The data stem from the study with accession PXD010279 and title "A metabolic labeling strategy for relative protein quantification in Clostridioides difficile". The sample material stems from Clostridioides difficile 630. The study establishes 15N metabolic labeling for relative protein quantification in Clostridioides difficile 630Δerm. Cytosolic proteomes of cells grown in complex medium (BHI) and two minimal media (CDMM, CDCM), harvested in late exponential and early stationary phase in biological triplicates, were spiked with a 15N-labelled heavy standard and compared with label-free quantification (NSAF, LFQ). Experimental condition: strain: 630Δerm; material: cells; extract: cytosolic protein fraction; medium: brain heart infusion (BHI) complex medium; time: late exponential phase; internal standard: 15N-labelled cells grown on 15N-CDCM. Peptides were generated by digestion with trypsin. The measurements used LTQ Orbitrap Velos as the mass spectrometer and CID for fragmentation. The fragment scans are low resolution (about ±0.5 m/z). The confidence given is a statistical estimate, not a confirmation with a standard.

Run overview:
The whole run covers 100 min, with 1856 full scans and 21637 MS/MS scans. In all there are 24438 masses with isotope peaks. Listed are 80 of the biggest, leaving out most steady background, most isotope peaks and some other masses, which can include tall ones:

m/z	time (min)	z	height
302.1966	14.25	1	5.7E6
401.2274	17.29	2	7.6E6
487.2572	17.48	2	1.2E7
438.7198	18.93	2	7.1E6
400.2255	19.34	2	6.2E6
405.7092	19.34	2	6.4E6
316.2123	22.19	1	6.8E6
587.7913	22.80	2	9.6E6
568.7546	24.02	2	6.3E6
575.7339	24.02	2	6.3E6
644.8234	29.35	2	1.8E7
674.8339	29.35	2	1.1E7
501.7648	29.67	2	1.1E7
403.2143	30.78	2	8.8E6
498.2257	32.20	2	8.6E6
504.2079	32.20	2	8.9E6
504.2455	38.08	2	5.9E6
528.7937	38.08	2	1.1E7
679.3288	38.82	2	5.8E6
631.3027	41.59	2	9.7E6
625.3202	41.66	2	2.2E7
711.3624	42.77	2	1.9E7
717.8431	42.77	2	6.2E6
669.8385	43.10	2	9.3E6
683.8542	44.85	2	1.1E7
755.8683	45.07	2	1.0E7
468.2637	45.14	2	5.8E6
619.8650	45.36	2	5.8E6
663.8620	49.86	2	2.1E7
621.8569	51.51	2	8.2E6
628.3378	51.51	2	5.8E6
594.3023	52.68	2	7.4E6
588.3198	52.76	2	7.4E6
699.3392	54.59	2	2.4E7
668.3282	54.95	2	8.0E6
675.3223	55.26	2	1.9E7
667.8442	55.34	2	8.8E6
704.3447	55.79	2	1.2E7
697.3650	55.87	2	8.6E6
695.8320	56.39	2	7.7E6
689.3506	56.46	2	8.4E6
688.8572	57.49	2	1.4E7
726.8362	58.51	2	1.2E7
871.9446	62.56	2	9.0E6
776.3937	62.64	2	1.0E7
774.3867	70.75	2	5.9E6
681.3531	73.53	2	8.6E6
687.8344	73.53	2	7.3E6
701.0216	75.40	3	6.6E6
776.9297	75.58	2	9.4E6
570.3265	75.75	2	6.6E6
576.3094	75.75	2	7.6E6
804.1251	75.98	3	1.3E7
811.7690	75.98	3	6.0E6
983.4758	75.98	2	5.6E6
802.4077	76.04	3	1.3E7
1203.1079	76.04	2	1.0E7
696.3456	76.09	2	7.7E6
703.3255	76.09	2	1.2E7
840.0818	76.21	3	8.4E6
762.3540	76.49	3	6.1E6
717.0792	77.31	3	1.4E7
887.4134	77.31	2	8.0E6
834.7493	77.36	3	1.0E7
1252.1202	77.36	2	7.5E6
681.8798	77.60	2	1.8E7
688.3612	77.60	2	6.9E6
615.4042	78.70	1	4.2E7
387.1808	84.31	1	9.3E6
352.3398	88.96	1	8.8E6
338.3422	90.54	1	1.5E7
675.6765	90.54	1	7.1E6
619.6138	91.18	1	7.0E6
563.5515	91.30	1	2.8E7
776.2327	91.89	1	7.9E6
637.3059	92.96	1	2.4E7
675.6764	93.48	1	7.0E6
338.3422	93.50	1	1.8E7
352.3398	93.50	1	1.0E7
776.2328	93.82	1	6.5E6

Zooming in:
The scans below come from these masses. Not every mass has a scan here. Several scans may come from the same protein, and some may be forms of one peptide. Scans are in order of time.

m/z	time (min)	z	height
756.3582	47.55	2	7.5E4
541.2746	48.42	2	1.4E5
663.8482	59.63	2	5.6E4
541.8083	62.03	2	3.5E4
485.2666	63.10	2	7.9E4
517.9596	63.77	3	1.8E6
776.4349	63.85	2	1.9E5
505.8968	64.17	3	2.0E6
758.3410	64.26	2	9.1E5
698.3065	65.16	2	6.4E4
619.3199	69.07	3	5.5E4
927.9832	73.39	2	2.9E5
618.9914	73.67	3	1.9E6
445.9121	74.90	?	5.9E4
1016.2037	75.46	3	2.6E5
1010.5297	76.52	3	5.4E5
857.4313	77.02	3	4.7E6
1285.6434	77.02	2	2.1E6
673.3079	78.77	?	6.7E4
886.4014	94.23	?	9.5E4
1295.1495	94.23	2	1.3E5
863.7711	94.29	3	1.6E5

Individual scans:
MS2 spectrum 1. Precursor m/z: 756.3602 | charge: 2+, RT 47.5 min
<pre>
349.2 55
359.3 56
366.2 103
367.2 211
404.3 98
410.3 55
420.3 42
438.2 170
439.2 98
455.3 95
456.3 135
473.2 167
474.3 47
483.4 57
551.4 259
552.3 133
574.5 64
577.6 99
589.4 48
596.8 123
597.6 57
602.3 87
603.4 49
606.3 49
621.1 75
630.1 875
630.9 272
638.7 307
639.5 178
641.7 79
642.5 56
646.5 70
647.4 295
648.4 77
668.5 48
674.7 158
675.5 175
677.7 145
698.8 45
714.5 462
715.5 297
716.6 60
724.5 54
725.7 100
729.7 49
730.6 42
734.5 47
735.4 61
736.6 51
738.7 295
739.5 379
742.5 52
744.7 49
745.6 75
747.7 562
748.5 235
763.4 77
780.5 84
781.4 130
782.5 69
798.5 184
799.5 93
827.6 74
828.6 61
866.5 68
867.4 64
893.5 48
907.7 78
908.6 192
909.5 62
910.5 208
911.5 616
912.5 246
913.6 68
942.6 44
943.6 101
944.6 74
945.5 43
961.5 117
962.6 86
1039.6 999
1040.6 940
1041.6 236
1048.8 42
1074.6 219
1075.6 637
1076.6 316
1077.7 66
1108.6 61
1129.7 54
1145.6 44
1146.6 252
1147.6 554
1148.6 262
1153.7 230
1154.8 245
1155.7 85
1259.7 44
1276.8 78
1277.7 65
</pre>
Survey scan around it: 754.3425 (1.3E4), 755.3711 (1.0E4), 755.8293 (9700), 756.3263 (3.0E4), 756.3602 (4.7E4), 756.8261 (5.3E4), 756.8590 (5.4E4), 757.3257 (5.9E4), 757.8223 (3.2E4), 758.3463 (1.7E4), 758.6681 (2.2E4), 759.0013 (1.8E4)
Assignment: GTAQN[+0.9840]PDIYFQTR (0.50); alternatively GTAQ[+0.9840]NPDIYFQTR (0.45)
The fragments leave the site open.
Source protein: Pyruvate:ferredoxin oxidoreductase (pfo, Q183B6)
Fragment annotation (top candidate):
m/z 404.3: y3 +QTR
m/z 551.4: y4 +F
m/z 714.5: y5 +Y
m/z 827.6: y6 +I
m/z 942.6: y7 +D
m/z 1039.6: y8 +P
m/z 1154.8: y9 +N[+0.9840]
m/z 677.7: y11++ +AQ
m/z 473.2: b5
m/z 798.5: b8 +PDI
m/z 961.5: b9 +Y
m/z 1108.6: b10 +F
m/z 455.3: b5-H2O
m/z 456.3: b5-NH3
m/z 780.5: b8-H2O
m/z 781.4: b8-NH3
m/z 943.6: b9-H2O
m/z 747.7: precursor-H2O++
m/z 474.3: b5 iso1
m/z 782.5: b8-NH3 iso1
m/z 799.5: b8 iso1
m/z 962.6: b9 iso1
m/z 1155.7: y9 iso1

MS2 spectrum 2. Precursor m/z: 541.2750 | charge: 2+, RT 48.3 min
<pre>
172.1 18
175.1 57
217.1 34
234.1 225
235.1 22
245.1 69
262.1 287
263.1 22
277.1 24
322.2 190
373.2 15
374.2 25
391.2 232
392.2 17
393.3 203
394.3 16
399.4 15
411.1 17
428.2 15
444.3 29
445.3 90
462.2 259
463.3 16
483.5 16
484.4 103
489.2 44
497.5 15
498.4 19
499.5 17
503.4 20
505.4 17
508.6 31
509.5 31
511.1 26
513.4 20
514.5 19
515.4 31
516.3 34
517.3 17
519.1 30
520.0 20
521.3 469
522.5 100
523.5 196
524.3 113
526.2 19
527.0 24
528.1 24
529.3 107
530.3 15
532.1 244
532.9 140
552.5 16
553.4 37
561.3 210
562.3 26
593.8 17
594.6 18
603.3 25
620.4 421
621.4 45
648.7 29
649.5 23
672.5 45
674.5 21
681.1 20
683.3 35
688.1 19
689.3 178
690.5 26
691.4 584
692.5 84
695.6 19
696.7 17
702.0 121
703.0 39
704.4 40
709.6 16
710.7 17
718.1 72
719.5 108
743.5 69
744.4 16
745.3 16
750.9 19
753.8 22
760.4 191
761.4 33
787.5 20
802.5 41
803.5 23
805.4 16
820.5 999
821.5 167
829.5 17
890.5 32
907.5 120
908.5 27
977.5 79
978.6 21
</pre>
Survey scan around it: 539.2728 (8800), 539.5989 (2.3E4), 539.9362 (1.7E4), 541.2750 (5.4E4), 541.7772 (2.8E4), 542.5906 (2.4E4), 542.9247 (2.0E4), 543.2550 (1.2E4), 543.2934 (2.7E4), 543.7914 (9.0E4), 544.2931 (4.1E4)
Assignment: NFEAVQAFR (0.99)
Source protein: Pyruvate:ferredoxin oxidoreductase (pfo, Q183B6)
Fragment annotation:
m/z 175.1: y1 +R
m/z 322.2: y2 +F
m/z 393.3: y3 +A
m/z 521.3: y4 +Q
m/z 620.4: y5 +V
m/z 691.4: y6 +A
m/z 820.5: y7 +E
m/z 484.4: y8++ +F
m/z 262.1: b2 +NF
m/z 391.2: b3 +E
m/z 462.2: b4 +A
m/z 561.3: b5 +V
m/z 689.3: b6 +Q
m/z 760.4: b7 +A
m/z 907.5: b8 +F
m/z 603.3: y5-NH3
m/z 674.5: y6-NH3
m/z 802.5: y7-H2O
m/z 245.1: b2-NH3
m/z 374.2: b3-NH3
m/z 444.3: b4-H2O
m/z 445.3: b4-NH3
m/z 743.5: b7-NH3
m/z 890.5: b8-NH3
m/z 234.1: a2
m/z 532.1: precursor-H2O++
m/z 392.2: b3 iso1
m/z 394.3: y3 iso1
m/z 463.3: b4 iso1
m/z 522.5: y4 iso1
m/z 562.3: b5 iso1
m/z 621.4: y5 iso1
m/z 690.5: b6 iso1
m/z 692.5: y6 iso1
m/z 744.4: b7-NH3 iso1
m/z 761.4: b7 iso1
m/z 821.5: y7 iso1
m/z 908.5: b8 iso1

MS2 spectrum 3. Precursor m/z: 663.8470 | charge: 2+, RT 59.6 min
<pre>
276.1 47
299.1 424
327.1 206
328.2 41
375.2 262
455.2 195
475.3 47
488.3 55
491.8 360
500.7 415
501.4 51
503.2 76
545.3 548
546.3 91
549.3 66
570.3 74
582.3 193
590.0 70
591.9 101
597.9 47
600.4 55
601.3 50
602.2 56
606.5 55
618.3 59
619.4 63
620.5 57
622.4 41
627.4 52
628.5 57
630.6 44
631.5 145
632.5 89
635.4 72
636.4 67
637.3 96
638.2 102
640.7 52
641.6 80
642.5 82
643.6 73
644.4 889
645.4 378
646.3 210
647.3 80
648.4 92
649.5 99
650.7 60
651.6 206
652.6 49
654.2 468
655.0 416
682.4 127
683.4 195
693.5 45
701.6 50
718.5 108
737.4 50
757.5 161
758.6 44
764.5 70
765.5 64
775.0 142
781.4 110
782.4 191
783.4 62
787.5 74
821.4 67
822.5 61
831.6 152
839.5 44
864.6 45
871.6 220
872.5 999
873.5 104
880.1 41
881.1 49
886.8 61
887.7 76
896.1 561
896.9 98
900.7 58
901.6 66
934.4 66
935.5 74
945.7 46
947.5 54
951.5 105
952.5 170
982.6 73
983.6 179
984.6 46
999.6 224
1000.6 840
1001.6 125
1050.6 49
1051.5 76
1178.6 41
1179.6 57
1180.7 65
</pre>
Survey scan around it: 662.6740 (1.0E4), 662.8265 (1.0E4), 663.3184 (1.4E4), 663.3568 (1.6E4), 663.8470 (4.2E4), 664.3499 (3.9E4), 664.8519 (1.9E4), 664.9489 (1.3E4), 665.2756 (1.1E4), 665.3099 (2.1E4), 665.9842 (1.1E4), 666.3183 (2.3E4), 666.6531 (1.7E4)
Assignment: YYQN[+0.9840]IVGIVEK (0.90)
Source protein: Pyruvate:ferredoxin oxidoreductase (pfo, Q183B6)
Fragment annotation:
m/z 276.1: y2 +EK
m/z 375.2: y3 +V
m/z 488.3: y4 +I
m/z 545.3: y5 +G
m/z 644.4: y6 +V
m/z 757.5: y7 +I
m/z 872.5: y8 +N[+0.9840]
m/z 1000.6: y9 +Q
m/z 500.7: y9++
m/z 582.3: y10++ +Y
m/z 327.1: b2 +YY
m/z 455.2: b3 +Q
m/z 570.3: b4 +N[+0.9840]
m/z 683.4: b5 +I
m/z 782.4: b6 +V
m/z 839.5: b7 +G
m/z 952.5: b8 +I
m/z 1051.5: b9 +V
m/z 1180.7: b10 +E
m/z 627.4: y6-NH3
m/z 982.6: y9-H2O
m/z 983.6: y9-NH3
m/z 821.4: b7-H2O
m/z 934.4: b8-H2O
m/z 935.5: b8-NH3
m/z 299.1: a2
m/z 546.3: y5 iso1
m/z 645.4: y6 iso1
m/z 758.6: y7 iso1
m/z 783.4: b6 iso1
m/z 873.5: y8 iso1
m/z 984.6: y9-NH3 iso1
m/z 1001.6: y9 iso1

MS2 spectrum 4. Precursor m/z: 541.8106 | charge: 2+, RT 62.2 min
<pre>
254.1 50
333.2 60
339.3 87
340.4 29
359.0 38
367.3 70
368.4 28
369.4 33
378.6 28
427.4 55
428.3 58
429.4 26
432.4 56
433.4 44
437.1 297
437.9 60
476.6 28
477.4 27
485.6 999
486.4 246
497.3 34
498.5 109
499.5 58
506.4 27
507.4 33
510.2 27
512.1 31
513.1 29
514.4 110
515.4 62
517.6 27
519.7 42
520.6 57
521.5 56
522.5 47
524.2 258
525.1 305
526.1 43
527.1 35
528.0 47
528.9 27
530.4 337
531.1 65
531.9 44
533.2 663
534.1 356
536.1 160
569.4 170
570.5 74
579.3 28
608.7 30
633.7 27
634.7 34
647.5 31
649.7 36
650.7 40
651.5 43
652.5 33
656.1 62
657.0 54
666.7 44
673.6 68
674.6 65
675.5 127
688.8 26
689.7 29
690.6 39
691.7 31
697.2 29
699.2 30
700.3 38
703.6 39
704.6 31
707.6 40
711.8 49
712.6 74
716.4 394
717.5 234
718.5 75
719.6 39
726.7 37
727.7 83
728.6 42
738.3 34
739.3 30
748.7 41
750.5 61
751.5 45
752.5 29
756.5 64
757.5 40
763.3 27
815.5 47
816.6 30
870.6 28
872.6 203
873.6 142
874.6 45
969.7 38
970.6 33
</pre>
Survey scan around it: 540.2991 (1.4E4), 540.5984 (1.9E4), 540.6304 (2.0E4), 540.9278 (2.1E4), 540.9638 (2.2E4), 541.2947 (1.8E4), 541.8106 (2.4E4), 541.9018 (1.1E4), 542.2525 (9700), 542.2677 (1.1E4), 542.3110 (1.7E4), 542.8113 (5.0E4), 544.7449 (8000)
Assignment: LPGVFHVSAR (0.99)
Source protein: Pyruvate:ferredoxin oxidoreductase (pfo, Q183B6)
Fragment annotation:
m/z 333.2: y3 +SAR
m/z 432.4: y4 +V
m/z 569.4: y5 +H
m/z 716.4: y6 +F
m/z 815.5: y7 +V
m/z 872.6: y8 +G
m/z 437.1: y8++
m/z 485.6: y9++ +P
m/z 367.3: b4
m/z 514.4: b5 +F
m/z 651.5: b6 +H
m/z 750.5: b7 +V
m/z 339.3: a4
m/z 533.2: precursor-H2O++
m/z 570.5: y5 iso1
m/z 717.5: y6 iso1
m/z 816.6: y7 iso1
m/z 873.6: y8 iso1

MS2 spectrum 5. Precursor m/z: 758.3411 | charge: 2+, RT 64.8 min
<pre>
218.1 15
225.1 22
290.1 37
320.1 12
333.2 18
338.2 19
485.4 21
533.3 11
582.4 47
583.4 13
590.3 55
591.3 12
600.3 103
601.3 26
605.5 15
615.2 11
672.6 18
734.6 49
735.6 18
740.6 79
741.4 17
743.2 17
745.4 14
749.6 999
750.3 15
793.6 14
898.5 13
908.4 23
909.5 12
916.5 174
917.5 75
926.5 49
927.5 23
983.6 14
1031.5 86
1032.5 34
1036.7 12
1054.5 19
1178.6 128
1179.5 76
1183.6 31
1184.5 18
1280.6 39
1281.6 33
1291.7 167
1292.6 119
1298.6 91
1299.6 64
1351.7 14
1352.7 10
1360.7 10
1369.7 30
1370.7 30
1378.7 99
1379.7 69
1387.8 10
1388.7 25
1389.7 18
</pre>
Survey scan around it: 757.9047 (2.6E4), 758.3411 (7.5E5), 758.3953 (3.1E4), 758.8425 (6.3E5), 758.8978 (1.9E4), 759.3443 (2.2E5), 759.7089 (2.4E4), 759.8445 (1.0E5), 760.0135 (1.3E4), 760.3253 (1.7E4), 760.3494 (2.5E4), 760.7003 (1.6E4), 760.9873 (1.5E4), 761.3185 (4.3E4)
Assignment: HSLFDYYGAEDAK (0.99)
Source protein: Pyruvate:ferredoxin oxidoreductase (pfo, Q183B6)
Fragment annotation:
m/z 333.2: y3 +DAK
m/z 533.3: y5 +AE
m/z 590.3: y6 +G
m/z 916.5: y8 +YY
m/z 1031.5: y9 +D
m/z 1178.6: y10 +F
m/z 1291.7: y11 +L
m/z 1378.7: y12 +S
m/z 225.1: b2 +HS
m/z 485.4: b4 +LF
m/z 600.3: b5 +D
m/z 926.5: b7 +YY
m/z 1054.5: b9 +GA
m/z 1183.6: b10 +E
m/z 1298.6: b11 +D
m/z 1369.7: b12 +A
m/z 582.4: b5-H2O
m/z 745.4: b6-H2O
m/z 908.4: b7-H2O
m/z 1280.6: b11-H2O
m/z 749.6: precursor-H2O++
m/z 583.4: b5-H2O iso1
m/z 591.3: y6 iso1
m/z 601.3: b5 iso1
m/z 909.5: b7-H2O iso1
m/z 917.5: y8 iso1
m/z 927.5: b7 iso1
m/z 1032.5: y9 iso1
m/z 1179.5: y10 iso1
m/z 1184.5: b10 iso1
m/z 1281.6: b11-H2O iso1
m/z 1292.6: y11 iso1
m/z 1299.6: b11 iso1
m/z 1370.7: b12 iso1
m/z 1379.7: y12 iso1

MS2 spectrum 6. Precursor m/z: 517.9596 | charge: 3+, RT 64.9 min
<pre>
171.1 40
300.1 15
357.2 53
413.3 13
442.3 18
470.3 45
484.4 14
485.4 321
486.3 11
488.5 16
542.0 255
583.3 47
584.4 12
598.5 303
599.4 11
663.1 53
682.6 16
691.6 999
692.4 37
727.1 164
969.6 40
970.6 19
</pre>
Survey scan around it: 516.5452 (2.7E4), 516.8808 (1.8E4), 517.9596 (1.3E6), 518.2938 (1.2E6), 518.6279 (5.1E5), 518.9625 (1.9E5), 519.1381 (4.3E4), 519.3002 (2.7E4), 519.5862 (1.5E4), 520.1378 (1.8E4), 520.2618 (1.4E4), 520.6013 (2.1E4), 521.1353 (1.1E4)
Assignment: VAGELLPGVFHVSAR (0.90)
Source protein: Pyruvate:ferredoxin oxidoreductase (pfo, Q183B6)
Fragment annotation:
m/z 969.6: y9
m/z 485.4: y9++
m/z 542.0: y10++ +L
m/z 598.5: y11++ +L
m/z 663.1: y12++ +E
m/z 691.6: y13++ +G
m/z 727.1: y14++ +A
m/z 171.1: b2 +VA
m/z 357.2: b4 +GE
m/z 470.3: b5 +L
m/z 583.3: b6 +L
m/z 584.4: b6 iso1
m/z 970.6: y9 iso1

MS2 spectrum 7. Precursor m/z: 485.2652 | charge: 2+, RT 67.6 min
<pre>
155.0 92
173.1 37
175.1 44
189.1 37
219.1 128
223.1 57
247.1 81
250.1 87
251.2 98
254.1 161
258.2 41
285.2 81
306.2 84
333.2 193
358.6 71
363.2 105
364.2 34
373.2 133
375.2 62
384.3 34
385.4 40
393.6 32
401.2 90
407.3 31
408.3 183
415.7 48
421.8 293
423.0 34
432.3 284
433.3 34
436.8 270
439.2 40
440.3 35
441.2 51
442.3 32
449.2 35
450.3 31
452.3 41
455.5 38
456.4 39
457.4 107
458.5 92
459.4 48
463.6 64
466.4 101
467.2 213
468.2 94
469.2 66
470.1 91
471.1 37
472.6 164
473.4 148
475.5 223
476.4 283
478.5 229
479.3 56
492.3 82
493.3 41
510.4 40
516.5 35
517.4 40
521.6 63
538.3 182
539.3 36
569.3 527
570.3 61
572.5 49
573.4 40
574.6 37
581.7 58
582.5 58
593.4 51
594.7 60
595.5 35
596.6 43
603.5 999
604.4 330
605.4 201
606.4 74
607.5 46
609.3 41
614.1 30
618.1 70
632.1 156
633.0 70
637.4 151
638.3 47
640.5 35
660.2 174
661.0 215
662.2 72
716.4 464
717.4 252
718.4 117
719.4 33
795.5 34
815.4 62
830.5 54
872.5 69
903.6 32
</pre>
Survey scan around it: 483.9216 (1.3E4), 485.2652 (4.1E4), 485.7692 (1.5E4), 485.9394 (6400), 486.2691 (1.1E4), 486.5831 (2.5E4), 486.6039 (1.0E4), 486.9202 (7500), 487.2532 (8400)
Relative to scan 4, the neutral mass is about 113.09 Da lighter. The peaks in common include scan 4's y3, y4, y5, y6, y7, y8 and y8++. Shifted by that mass: that scan's b4 to 254.1 (b3 here), b5 to 401.2 (b4 here), b6 to 538.3 (b5 here), b7 to 637.4 (b6 here).
Assignment: PGVFHVSAR (0.99)
Source protein: Pyruvate:ferredoxin oxidoreductase (pfo, Q183B6)
Fragment annotation:
m/z 175.1: y1 +R
m/z 333.2: y3 +SA
m/z 432.3: y4 +V
m/z 569.3: y5 +H
m/z 285.2: y5++
m/z 716.4: y6 +F
m/z 815.4: y7 +V
m/z 408.3: y7++
m/z 872.5: y8 +G
m/z 436.8: y8++
m/z 155.0: b2 +PG
m/z 254.1: b3 +V
m/z 401.2: b4 +F
m/z 538.3: b5 +H
m/z 637.4: b6 +V
m/z 795.5: b8 +SA
m/z 373.2: a4
m/z 476.4: precursor-H2O++
m/z 433.3: y4 iso1
m/z 539.3: b5 iso1
m/z 570.3: y5 iso1
m/z 638.3: b6 iso1
m/z 717.4: y6 iso1

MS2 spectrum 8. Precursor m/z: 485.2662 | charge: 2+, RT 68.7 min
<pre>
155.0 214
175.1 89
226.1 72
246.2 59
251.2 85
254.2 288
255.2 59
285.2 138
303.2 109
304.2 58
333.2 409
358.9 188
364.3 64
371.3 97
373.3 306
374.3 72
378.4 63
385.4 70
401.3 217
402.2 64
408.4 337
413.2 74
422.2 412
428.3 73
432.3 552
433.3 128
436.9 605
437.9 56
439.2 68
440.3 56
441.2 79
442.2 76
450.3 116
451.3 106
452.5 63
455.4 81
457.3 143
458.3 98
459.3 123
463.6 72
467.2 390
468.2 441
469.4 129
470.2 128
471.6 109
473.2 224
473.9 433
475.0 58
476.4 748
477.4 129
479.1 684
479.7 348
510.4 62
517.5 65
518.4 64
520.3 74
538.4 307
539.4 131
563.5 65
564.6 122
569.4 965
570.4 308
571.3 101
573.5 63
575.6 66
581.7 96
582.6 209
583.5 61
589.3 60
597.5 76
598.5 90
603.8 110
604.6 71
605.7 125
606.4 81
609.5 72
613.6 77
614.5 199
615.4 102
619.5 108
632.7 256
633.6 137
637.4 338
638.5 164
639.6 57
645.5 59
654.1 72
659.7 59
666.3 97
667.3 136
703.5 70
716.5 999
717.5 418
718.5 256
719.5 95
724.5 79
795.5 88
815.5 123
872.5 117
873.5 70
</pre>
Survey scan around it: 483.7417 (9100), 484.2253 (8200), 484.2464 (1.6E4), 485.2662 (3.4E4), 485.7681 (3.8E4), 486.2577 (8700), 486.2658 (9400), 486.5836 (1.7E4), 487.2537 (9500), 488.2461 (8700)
Same precursor as scan 7. The peaks in common include that scan's y4, y5, y5++, y6, y7, y7++, y8 and y8++.
Assignment: PGVFHVSAR (0.99)
Source protein: Pyruvate:ferredoxin oxidoreductase (pfo, Q183B6)
Fragment annotation:
m/z 175.1: y1 +R
m/z 246.2: y2 +A
m/z 333.2: y3 +S
m/z 432.3: y4 +V
m/z 569.4: y5 +H
m/z 285.2: y5++
m/z 716.5: y6 +F
m/z 358.9: y6++
m/z 815.5: y7 +V
m/z 408.4: y7++
m/z 872.5: y8 +G
m/z 436.9: y8++
m/z 155.0: b2 +PG
m/z 254.2: b3 +V
m/z 401.3: b4 +F
m/z 538.4: b5 +H
m/z 637.4: b6 +V
m/z 724.5: b7 +S
m/z 795.5: b8 +A
m/z 520.3: b5-H2O
m/z 619.5: b6-H2O
m/z 226.1: a3
m/z 609.5: a6
m/z 476.4: precursor-H2O++
m/z 402.2: b4 iso1
m/z 433.3: y4 iso1
m/z 539.4: b5 iso1
m/z 570.4: y5 iso1
m/z 638.5: b6 iso1
m/z 717.5: y6 iso1
m/z 873.5: y8 iso1

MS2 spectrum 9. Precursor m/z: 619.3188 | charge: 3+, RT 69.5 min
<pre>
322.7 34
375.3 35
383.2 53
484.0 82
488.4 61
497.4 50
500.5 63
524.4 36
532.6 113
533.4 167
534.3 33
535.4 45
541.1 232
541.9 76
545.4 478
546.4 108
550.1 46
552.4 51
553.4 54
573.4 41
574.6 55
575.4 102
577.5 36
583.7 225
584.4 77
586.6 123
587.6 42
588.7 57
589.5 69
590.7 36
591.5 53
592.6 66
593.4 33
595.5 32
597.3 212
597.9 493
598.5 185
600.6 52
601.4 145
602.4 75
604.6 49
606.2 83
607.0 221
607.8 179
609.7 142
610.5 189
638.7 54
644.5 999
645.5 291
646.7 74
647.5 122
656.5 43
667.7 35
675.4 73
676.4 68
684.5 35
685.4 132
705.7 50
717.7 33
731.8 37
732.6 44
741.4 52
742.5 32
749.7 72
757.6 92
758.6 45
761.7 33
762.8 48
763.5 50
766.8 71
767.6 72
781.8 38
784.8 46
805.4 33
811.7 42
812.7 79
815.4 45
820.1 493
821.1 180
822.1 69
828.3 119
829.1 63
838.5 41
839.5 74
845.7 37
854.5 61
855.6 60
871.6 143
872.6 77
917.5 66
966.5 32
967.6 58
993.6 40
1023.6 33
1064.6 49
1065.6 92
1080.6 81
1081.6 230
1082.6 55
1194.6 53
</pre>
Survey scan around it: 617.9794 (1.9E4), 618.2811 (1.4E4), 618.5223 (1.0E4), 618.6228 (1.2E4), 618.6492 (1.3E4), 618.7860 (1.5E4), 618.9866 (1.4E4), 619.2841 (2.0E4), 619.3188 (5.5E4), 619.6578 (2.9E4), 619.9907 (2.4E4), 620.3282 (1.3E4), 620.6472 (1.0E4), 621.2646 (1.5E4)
Assignment: EASNKYYQN[+0.9840]IVGIVEK (0.40); alternatively EASN[+0.9840]KYYQNIVGIVEK (0.40); alternatively EASNKYYQ[+0.9840]NIVGIVEK (0.20)
The fragments leave the site open.
Source protein: Pyruvate:ferredoxin oxidoreductase (pfo, Q183B6)
Fragment annotation (top candidate):
m/z 375.3: y3 +VEK
m/z 488.4: y4 +I
m/z 545.4: y5 +G
m/z 644.5: y6 +V
m/z 757.6: y7 +I
m/z 607.0: b10++
m/z 597.9: b10-H2O++
m/z 647.5: b11-H2O++
m/z 828.3: y14++ or a7
m/z 546.4: y5 iso1
m/z 645.5: y6 iso1
m/z 758.6: y7 iso1

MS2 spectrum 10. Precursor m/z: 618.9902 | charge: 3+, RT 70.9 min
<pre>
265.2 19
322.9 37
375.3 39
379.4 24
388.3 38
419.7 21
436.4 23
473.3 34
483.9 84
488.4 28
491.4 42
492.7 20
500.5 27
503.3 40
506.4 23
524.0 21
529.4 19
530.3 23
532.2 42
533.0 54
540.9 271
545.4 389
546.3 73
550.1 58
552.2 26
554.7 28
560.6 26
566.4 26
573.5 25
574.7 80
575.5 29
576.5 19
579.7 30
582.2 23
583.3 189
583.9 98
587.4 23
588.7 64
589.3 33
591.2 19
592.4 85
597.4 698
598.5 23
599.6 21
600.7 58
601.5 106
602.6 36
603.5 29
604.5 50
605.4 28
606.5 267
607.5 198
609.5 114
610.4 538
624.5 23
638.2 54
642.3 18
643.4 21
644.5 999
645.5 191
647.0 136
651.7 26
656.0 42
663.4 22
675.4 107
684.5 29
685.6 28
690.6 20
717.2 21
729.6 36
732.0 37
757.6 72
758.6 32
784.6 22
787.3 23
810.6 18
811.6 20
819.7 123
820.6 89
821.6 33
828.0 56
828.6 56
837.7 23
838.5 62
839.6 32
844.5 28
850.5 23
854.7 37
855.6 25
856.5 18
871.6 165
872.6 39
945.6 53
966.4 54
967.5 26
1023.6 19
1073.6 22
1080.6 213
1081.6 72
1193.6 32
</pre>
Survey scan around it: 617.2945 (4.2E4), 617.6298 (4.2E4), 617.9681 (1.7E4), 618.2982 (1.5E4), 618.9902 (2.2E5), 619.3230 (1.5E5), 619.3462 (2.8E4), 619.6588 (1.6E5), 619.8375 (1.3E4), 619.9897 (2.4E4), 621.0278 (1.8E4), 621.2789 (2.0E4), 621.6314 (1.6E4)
Compared with scan 3, the neutral mass is about 528.27 Da heavier. Shared peaks include that scan's y3, y4, y5, y6 and y7.
Assignment: EASNKYYQNIVGIVEK (0.99)
Source protein: Pyruvate:ferredoxin oxidoreductase (pfo, Q183B6)
Fragment annotation:
m/z 375.3: y3 +VEK
m/z 488.4: y4 +I
m/z 545.4: y5 +G
m/z 644.5: y6 +V
m/z 757.6: y7 +I
m/z 871.6: y8 +N
m/z 530.3: b5
m/z 606.5: b10++
m/z 483.9: b8-H2O++
m/z 1080.6: b9-H2O
m/z 540.9: b9-H2O++
m/z 597.4: b10-H2O++
m/z 647.0: b11-H2O++
m/z 675.4: b6-H2O or b12-H2O++
m/z 546.3: y5 iso1
m/z 645.5: y6 iso1
m/z 758.6: y7 iso1
m/z 872.6: y8 iso1
m/z 1081.6: b9-H2O iso1

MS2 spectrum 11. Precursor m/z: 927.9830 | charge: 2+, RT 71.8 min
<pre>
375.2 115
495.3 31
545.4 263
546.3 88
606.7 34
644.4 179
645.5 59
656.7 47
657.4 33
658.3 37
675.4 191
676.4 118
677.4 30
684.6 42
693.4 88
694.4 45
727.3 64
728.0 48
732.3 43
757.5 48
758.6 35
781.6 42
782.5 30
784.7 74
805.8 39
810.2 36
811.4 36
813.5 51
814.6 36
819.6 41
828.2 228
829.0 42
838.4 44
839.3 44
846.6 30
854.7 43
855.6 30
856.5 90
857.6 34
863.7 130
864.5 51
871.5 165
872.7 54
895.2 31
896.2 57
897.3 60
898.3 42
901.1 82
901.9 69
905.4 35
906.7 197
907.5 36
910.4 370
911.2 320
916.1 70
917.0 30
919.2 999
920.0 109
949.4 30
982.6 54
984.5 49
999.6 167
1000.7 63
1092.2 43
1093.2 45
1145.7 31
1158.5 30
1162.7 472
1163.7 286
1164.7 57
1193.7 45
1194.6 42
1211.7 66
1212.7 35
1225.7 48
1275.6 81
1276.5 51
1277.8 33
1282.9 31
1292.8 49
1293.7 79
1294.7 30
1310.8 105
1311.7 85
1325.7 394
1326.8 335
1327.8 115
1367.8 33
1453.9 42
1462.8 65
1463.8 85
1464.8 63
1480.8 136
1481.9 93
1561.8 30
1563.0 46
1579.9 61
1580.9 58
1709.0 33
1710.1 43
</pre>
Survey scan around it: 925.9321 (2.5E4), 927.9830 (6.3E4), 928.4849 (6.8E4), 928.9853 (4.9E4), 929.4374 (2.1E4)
Same neutral mass as scan 10, at another charge. Shared peaks include scan 10's y3, y5, y6, y7 and y8.
Assignment: EASNKYYQNIVGIVEK (0.99)
Source protein: Pyruvate:ferredoxin oxidoreductase (pfo, Q183B6)
Fragment annotation:
m/z 375.2: y3 +VEK
m/z 545.4: y5 +GI
m/z 644.4: y6 +V
m/z 757.5: y7 +I
m/z 871.5: y8 +N
m/z 999.6: y9 +Q
m/z 1162.7: y10 +Y
m/z 1325.7: y11 +Y
m/z 1453.9: y12 +K
m/z 828.2: y14++ +SN
m/z 863.7: y15++ +A
m/z 693.4: b6
m/z 856.5: b7 +Y
m/z 984.5: b8 +Q
m/z 1211.7: b10 +NI
m/z 1310.8: b11 +V
m/z 1367.8: b12 +G
m/z 1480.8: b13 +I
m/z 1579.9: b14 +V
m/z 982.6: y9-NH3
m/z 1145.7: y10-NH3
m/z 675.4: b6-H2O
m/z 838.4: b7-H2O
m/z 839.3: b7-NH3
m/z 1193.7: b10-H2O
m/z 1293.7: b11-NH3
m/z 1462.8: b13-H2O
m/z 1463.8: b13-NH3
m/z 1561.8: b14-H2O
m/z 919.2: precursor-H2O++
m/z 546.3: y5 iso1
m/z 645.5: y6 iso1
m/z 694.4: b6 iso1
m/z 857.6: b7 iso1
m/z 872.7: y8 iso1
m/z 1000.7: y9 iso1
m/z 1163.7: y10 iso1
m/z 1212.7: b10 iso1
m/z 1294.7: b11-NH3 iso1
m/z 1311.7: b11 iso1
m/z 1326.8: y11 iso1
m/z 1464.8: b13-NH3 iso1
m/z 1481.9: b13 iso1
m/z 1580.9: b14 iso1

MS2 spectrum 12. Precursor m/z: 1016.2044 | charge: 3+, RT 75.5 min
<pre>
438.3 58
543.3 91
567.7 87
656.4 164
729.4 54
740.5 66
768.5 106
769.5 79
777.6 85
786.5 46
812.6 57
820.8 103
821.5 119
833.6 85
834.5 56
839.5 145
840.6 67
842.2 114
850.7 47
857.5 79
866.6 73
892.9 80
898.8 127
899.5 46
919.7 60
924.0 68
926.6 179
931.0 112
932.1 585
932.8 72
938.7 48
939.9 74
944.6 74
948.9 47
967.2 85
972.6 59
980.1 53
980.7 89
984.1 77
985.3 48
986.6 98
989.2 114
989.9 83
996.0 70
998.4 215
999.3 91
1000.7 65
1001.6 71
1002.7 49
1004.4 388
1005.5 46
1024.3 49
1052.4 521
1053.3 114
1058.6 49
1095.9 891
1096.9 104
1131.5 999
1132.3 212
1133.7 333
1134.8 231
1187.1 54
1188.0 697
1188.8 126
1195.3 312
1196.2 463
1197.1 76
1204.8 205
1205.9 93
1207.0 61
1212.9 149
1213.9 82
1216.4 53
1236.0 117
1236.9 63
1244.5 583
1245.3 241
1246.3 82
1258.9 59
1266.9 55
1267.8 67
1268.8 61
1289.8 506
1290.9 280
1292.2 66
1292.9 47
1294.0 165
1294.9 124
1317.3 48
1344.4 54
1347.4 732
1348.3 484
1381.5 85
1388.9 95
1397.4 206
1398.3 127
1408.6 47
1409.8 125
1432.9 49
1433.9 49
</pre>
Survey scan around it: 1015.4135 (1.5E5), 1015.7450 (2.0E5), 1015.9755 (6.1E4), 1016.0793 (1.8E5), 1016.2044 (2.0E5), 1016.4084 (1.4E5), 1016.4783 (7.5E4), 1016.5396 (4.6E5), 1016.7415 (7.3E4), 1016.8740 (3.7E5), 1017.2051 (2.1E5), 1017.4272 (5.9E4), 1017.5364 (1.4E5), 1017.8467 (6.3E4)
Assignment: QTGC[+71.0371]VLLASGSVQEVADIAPVAHLAAIEGR (0.99)
Source protein: Pyruvate:ferredoxin oxidoreductase (pfo, Q183B6)
Fragment annotation:
m/z 729.4: y7
m/z 1133.7: y11
m/z 567.7: y11++
m/z 1204.8: y12 +A
m/z 1432.9: y14 +DI
m/z 980.1: y19++
m/z 1052.4: y21++ +GS
m/z 1095.9: y22++ +S
m/z 1131.5: y23++ +A
m/z 1188.0: y24++ +L
m/z 1244.5: y25++ +L
m/z 1294.0: y26++ +V
m/z 786.5: b7
m/z 944.6: b9 +AS
m/z 1001.6: b10 +G
m/z 1216.4: b24++
m/z 543.3: b5-NH3
m/z 656.4: b6-NH3
m/z 768.5: b7-H2O
m/z 839.5: b8-H2O
m/z 926.6: b9-H2O
m/z 840.6: b8-H2O iso1
m/z 1002.7: b10 iso1
m/z 1134.8: y11 iso1
m/z 1205.9: y12 iso1
m/z 1433.9: y14 iso1

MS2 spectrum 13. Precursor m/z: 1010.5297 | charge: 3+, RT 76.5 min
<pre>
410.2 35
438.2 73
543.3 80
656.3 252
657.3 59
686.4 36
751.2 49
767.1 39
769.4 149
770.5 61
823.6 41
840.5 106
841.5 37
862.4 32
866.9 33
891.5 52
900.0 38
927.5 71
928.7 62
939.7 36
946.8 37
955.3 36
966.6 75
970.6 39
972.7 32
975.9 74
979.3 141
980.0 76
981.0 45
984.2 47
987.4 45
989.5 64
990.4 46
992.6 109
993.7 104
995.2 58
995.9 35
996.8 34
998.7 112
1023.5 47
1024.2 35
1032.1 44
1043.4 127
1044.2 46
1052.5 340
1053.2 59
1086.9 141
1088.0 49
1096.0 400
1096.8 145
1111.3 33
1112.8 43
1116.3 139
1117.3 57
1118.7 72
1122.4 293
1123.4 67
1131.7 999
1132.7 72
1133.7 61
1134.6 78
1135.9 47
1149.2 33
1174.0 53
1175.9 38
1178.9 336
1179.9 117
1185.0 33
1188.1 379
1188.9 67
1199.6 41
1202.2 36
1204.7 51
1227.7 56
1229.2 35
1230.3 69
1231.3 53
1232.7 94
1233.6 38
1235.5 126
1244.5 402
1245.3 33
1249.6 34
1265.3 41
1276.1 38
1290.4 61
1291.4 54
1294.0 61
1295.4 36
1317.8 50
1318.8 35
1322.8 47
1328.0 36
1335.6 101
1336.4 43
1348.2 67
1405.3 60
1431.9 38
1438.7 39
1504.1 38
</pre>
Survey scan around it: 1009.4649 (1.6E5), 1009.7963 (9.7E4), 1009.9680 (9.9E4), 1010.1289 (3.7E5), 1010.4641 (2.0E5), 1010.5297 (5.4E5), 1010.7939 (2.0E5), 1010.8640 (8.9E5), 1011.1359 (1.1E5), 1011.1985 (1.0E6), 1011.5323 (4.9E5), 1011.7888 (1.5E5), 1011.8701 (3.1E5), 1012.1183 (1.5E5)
Relative to scan 12, this peptide measures about 17.02 Da lighter. Shared peaks include that scan's y12, y21++, y22++, y24++ and y25++. Shifted by that mass: scan 12's b7 to 769.4, b9 to 927.5.
Assignment: [-17.0265]-QTGC[+71.0371]VLLASGSVQEVADIAPVAHLAAIEGR (0.90)
Source protein: Pyruvate:ferredoxin oxidoreductase (pfo, Q183B6)
Fragment annotation:
m/z 1204.7: y12
m/z 1317.8: y13 +I
m/z 1052.5: y21++
m/z 1096.0: y22++ +S
m/z 1188.1: y24++ +LA
m/z 1244.5: y25++ +L
m/z 543.3: b5
m/z 656.3: b6 +L
m/z 769.4: b7 +L
m/z 840.5: b8 +A
m/z 927.5: b9 +S
m/z 1335.6: b27++
m/z 1122.4: y23-H2O++
m/z 1178.9: y24-H2O++
m/z 966.6: b10-H2O
m/z 1086.9: y22-H2O++ or y22-NH3++
m/z 1235.5: y25-H2O++ or y25-NH3++
m/z 657.3: b6 iso1
m/z 770.5: b7 iso1
m/z 841.5: b8 iso1
m/z 1318.8: y13 iso1

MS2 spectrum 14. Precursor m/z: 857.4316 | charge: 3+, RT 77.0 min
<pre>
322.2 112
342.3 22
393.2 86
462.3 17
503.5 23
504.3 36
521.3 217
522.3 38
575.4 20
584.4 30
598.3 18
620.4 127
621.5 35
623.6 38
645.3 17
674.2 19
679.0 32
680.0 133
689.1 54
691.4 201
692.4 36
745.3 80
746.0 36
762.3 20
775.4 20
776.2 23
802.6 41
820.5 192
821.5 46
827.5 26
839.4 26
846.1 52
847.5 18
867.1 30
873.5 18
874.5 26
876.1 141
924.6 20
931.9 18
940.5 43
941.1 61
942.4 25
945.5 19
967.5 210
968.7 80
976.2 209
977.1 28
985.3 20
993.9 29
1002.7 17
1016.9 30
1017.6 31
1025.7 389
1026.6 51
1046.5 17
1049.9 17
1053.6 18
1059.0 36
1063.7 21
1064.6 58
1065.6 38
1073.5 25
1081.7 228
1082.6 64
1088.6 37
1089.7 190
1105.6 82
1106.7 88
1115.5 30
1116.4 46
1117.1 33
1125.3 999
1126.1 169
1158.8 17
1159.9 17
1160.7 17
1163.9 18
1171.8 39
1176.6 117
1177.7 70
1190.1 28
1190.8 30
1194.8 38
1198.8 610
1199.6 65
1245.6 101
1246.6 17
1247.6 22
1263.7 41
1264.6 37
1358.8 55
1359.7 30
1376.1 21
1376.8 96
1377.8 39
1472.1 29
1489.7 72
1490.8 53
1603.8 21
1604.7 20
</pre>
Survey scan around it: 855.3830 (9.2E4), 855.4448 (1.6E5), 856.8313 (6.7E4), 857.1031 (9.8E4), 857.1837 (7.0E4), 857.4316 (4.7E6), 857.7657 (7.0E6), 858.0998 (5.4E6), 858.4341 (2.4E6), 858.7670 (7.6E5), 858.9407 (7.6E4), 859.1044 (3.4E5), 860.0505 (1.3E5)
Against scan 2, the neutral mass is about 1488.74 Da heavier. Recurring here: scan 2's y2, y3, y4, y5, y6 and y7.
Assignment: VELLENEDYASLLNFEAVQAFR (0.99)
Source protein: Pyruvate:ferredoxin oxidoreductase (pfo, Q183B6)
Fragment annotation:
m/z 322.2: y2 +FR
m/z 393.2: y3 +A
m/z 521.3: y4 +Q
m/z 620.4: y5 +V
m/z 691.4: y6 +A
m/z 820.5: y7 +E
m/z 967.5: y8 +F
m/z 1081.7: y9 +N
m/z 1194.8: y10 +L
m/z 993.9: y17++
m/z 1171.8: y20++ +LLE
m/z 342.3: b3 +VEL
m/z 584.4: b5 +LE
m/z 827.5: b7 +NE
m/z 942.4: b8 +D
m/z 1105.6: b9 +Y
m/z 1176.6: b10 +A
m/z 1263.7: b11 +S
m/z 1489.7: b13 +LL
m/z 745.3: b13++
m/z 1603.8: b14 +N
m/z 876.1: b15++ +F
m/z 940.5: b16++ +E
m/z 976.2: b17++ +A
m/z 1025.7: b18++ +V
m/z 1089.7: b19++ +Q
m/z 1125.3: b20++ +A
m/z 1198.8: b21++ +F
m/z 504.3: y4-NH3
m/z 1245.6: b11-H2O
m/z 680.0: b12-H2O++
m/z 1376.8: b12 or y12-H2O
m/z 522.3: y4 iso1
m/z 621.5: y5 iso1
m/z 692.4: y6 iso1
m/z 821.5: y7 iso1
m/z 968.7: y8 iso1
m/z 1082.6: y9 iso1
m/z 1264.6: b11 iso1
m/z 1490.8: b13 iso1
m/z 1604.7: b14 iso1

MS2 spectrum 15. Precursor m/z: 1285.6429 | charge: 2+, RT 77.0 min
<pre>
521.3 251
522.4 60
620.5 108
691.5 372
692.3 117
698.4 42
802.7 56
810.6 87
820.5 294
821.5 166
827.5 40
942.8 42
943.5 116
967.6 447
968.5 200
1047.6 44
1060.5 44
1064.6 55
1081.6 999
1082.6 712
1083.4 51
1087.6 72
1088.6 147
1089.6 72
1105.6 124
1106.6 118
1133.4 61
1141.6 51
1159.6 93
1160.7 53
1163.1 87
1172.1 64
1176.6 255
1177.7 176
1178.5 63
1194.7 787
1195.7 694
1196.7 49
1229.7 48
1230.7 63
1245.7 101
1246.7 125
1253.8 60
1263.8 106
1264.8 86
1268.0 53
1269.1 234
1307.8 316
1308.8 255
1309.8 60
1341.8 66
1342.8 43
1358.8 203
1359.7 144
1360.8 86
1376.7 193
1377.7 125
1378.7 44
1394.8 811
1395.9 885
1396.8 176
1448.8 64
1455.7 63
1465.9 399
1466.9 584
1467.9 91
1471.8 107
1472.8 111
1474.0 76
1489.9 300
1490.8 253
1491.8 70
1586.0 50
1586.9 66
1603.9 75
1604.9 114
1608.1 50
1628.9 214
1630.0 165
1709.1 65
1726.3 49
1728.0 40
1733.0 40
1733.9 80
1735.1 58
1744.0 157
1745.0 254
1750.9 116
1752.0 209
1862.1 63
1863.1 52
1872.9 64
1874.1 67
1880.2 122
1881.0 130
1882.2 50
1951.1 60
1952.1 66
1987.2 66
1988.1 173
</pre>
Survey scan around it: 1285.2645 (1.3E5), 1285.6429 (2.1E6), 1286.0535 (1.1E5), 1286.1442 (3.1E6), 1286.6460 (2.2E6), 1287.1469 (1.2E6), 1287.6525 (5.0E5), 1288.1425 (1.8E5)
The same neutral mass as scan 14, at another charge and at about the same time. Recurring here: that scan's b14, y4, y5, y6, y7, y8, y9 and y10.
Assignment: VELLENEDYASLLNFEAVQAFR (0.99)
Source protein: Pyruvate:ferredoxin oxidoreductase (pfo, Q183B6)
Fragment annotation:
m/z 521.3: y4
m/z 620.5: y5 +V
m/z 691.5: y6 +A
m/z 820.5: y7 +E
m/z 967.6: y8 +F
m/z 1081.6: y9 +N
m/z 1194.7: y10 +L
m/z 1307.8: y11 +L
m/z 1394.8: y12 +S
m/z 1465.9: y13 +A
m/z 1628.9: y14 +Y
m/z 1744.0: y15 +D
m/z 1872.9: y16 +E
m/z 698.4: b6
m/z 827.5: b7 +E
m/z 1105.6: b9 +DY
m/z 1176.6: b10 +A
m/z 1263.8: b11 +S
m/z 1376.7: b12 +L
m/z 1489.9: b13 +L
m/z 1603.9: b14 +N
m/z 1750.9: b15 +F
m/z 1951.1: b17 +EA
m/z 1064.6: y9-NH3
m/z 1448.8: y13-NH3
m/z 810.6: b7-NH3
m/z 1087.6: b9-H2O
m/z 1088.6: b9-NH3
m/z 1159.6: b10-NH3
m/z 1246.7: b11-NH3
m/z 1471.8: b13-H2O
m/z 1472.8: b13-NH3
m/z 1586.0: b14-H2O
m/z 1586.9: b14-NH3
m/z 1733.0: b15-H2O
m/z 1733.9: b15-NH3
m/z 1862.1: b16-H2O
m/z 522.4: y4 iso1
m/z 692.3: y6 iso1
m/z 821.5: y7 iso1
m/z 968.5: y8 iso1
m/z 1082.6: y9 iso1
m/z 1089.6: b9-NH3 iso1
m/z 1160.7: b10-NH3 iso1
m/z 1195.7: y10 iso1
m/z 1264.8: b11 iso1
m/z 1308.8: y11 iso1
m/z 1395.9: y12 iso1
m/z 1490.8: b13 iso1
m/z 1630.0: y14 iso1
m/z 1735.1: b15-NH3 iso1
m/z 1863.1: b16-H2O iso1
m/z 1874.1: y16 iso1
m/z 1952.1: b17 iso1

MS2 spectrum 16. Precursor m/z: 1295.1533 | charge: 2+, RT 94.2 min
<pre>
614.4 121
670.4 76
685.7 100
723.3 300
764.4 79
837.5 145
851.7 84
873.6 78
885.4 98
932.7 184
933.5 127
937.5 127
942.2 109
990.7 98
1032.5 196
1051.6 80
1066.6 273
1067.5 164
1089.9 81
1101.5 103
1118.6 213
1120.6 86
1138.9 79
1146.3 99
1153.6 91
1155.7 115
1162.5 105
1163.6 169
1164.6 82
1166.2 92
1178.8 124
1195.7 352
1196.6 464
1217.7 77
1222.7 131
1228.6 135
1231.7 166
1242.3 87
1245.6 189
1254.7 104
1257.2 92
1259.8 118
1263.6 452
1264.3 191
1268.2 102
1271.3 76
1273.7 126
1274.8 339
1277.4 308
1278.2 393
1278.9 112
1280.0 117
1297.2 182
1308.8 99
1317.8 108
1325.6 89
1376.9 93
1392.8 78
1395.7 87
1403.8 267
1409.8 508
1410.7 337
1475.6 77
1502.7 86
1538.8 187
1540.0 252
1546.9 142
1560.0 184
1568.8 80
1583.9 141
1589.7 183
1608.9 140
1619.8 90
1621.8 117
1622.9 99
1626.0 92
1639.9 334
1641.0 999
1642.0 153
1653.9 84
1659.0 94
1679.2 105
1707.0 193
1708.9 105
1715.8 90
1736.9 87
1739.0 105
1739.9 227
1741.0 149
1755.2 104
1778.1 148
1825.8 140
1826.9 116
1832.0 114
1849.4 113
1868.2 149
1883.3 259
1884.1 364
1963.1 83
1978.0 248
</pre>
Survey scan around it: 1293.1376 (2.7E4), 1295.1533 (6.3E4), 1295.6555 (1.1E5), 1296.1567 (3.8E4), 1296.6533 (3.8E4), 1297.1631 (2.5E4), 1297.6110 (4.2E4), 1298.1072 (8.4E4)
Assignment: YVLIAM[+15.9949]GSVTETIEETIDYLNAK (0.99)
Source protein: Pyruvate:ferredoxin oxidoreductase (pfo, Q183B6)
Fragment annotation:
m/z 723.3: y6
m/z 937.5: y8 +TI
m/z 1066.6: y9 +E
m/z 1195.7: y10 +E
m/z 1308.8: y11 +I
m/z 1409.8: y12 +T
m/z 1538.8: y13 +E
m/z 1639.9: y14 +T
m/z 1739.0: y15 +V
m/z 942.2: y17++ +GS
m/z 764.4: b7
m/z 1051.6: b10 +SVT
m/z 1392.8: y12-NH3
m/z 1621.8: y14-H2O
m/z 1067.5: y9 iso1
m/z 1410.7: y12 iso1

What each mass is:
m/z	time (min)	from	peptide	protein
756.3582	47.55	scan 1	GTAQN[+0.9840]PDIYFQTR (site uncertain)	pfo
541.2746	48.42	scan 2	NFEAVQAFR	pfo
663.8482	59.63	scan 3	YYQN[+0.9840]IVGIVEK	pfo
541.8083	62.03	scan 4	LPGVFHVSAR	pfo
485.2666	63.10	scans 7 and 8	PGVFHVSAR	pfo
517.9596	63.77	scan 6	VAGELLPGVFHVSAR	pfo
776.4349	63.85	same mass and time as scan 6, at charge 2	VAGELLPGVFHVSAR	pfo
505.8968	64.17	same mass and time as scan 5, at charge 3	HSLFDYYGAEDAK	pfo
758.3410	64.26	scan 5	HSLFDYYGAEDAK	pfo
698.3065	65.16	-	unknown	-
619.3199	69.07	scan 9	EASNKYYQN[+0.9840]IVGIVEK (site uncertain)	pfo
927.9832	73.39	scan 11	EASNKYYQNIVGIVEK	pfo
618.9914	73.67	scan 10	EASNKYYQNIVGIVEK	pfo
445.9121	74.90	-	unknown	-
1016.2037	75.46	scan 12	QTGC[+71.0371]VLLASGSVQEVADIAPVAHLAAIEGR	pfo
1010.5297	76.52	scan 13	[-17.0265]-QTGC[+71.0371]VLLASGSVQEVADIAPVAHLAAIEGR	pfo
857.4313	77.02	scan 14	VELLENEDYASLLNFEAVQAFR	pfo
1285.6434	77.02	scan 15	VELLENEDYASLLNFEAVQAFR	pfo
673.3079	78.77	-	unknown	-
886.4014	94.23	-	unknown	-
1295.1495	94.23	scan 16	YVLIAM[+15.9949]GSVTETIEETIDYLNAK	pfo
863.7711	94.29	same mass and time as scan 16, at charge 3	YVLIAM[+15.9949]GSVTETIEETIDYLNAK	pfo

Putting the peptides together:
- Scans 1, 2, 3, 4, 5, 6, 7, 8, 9, 10, 11, 12, 13, 14, 15 and 16: 11 peptides of Pyruvate:ferredoxin oxidoreductase (pfo, Q183B6). These scans cover residues 100-114, 135-164, 183-204, 217-245 and 258-293 of its 1179 residues.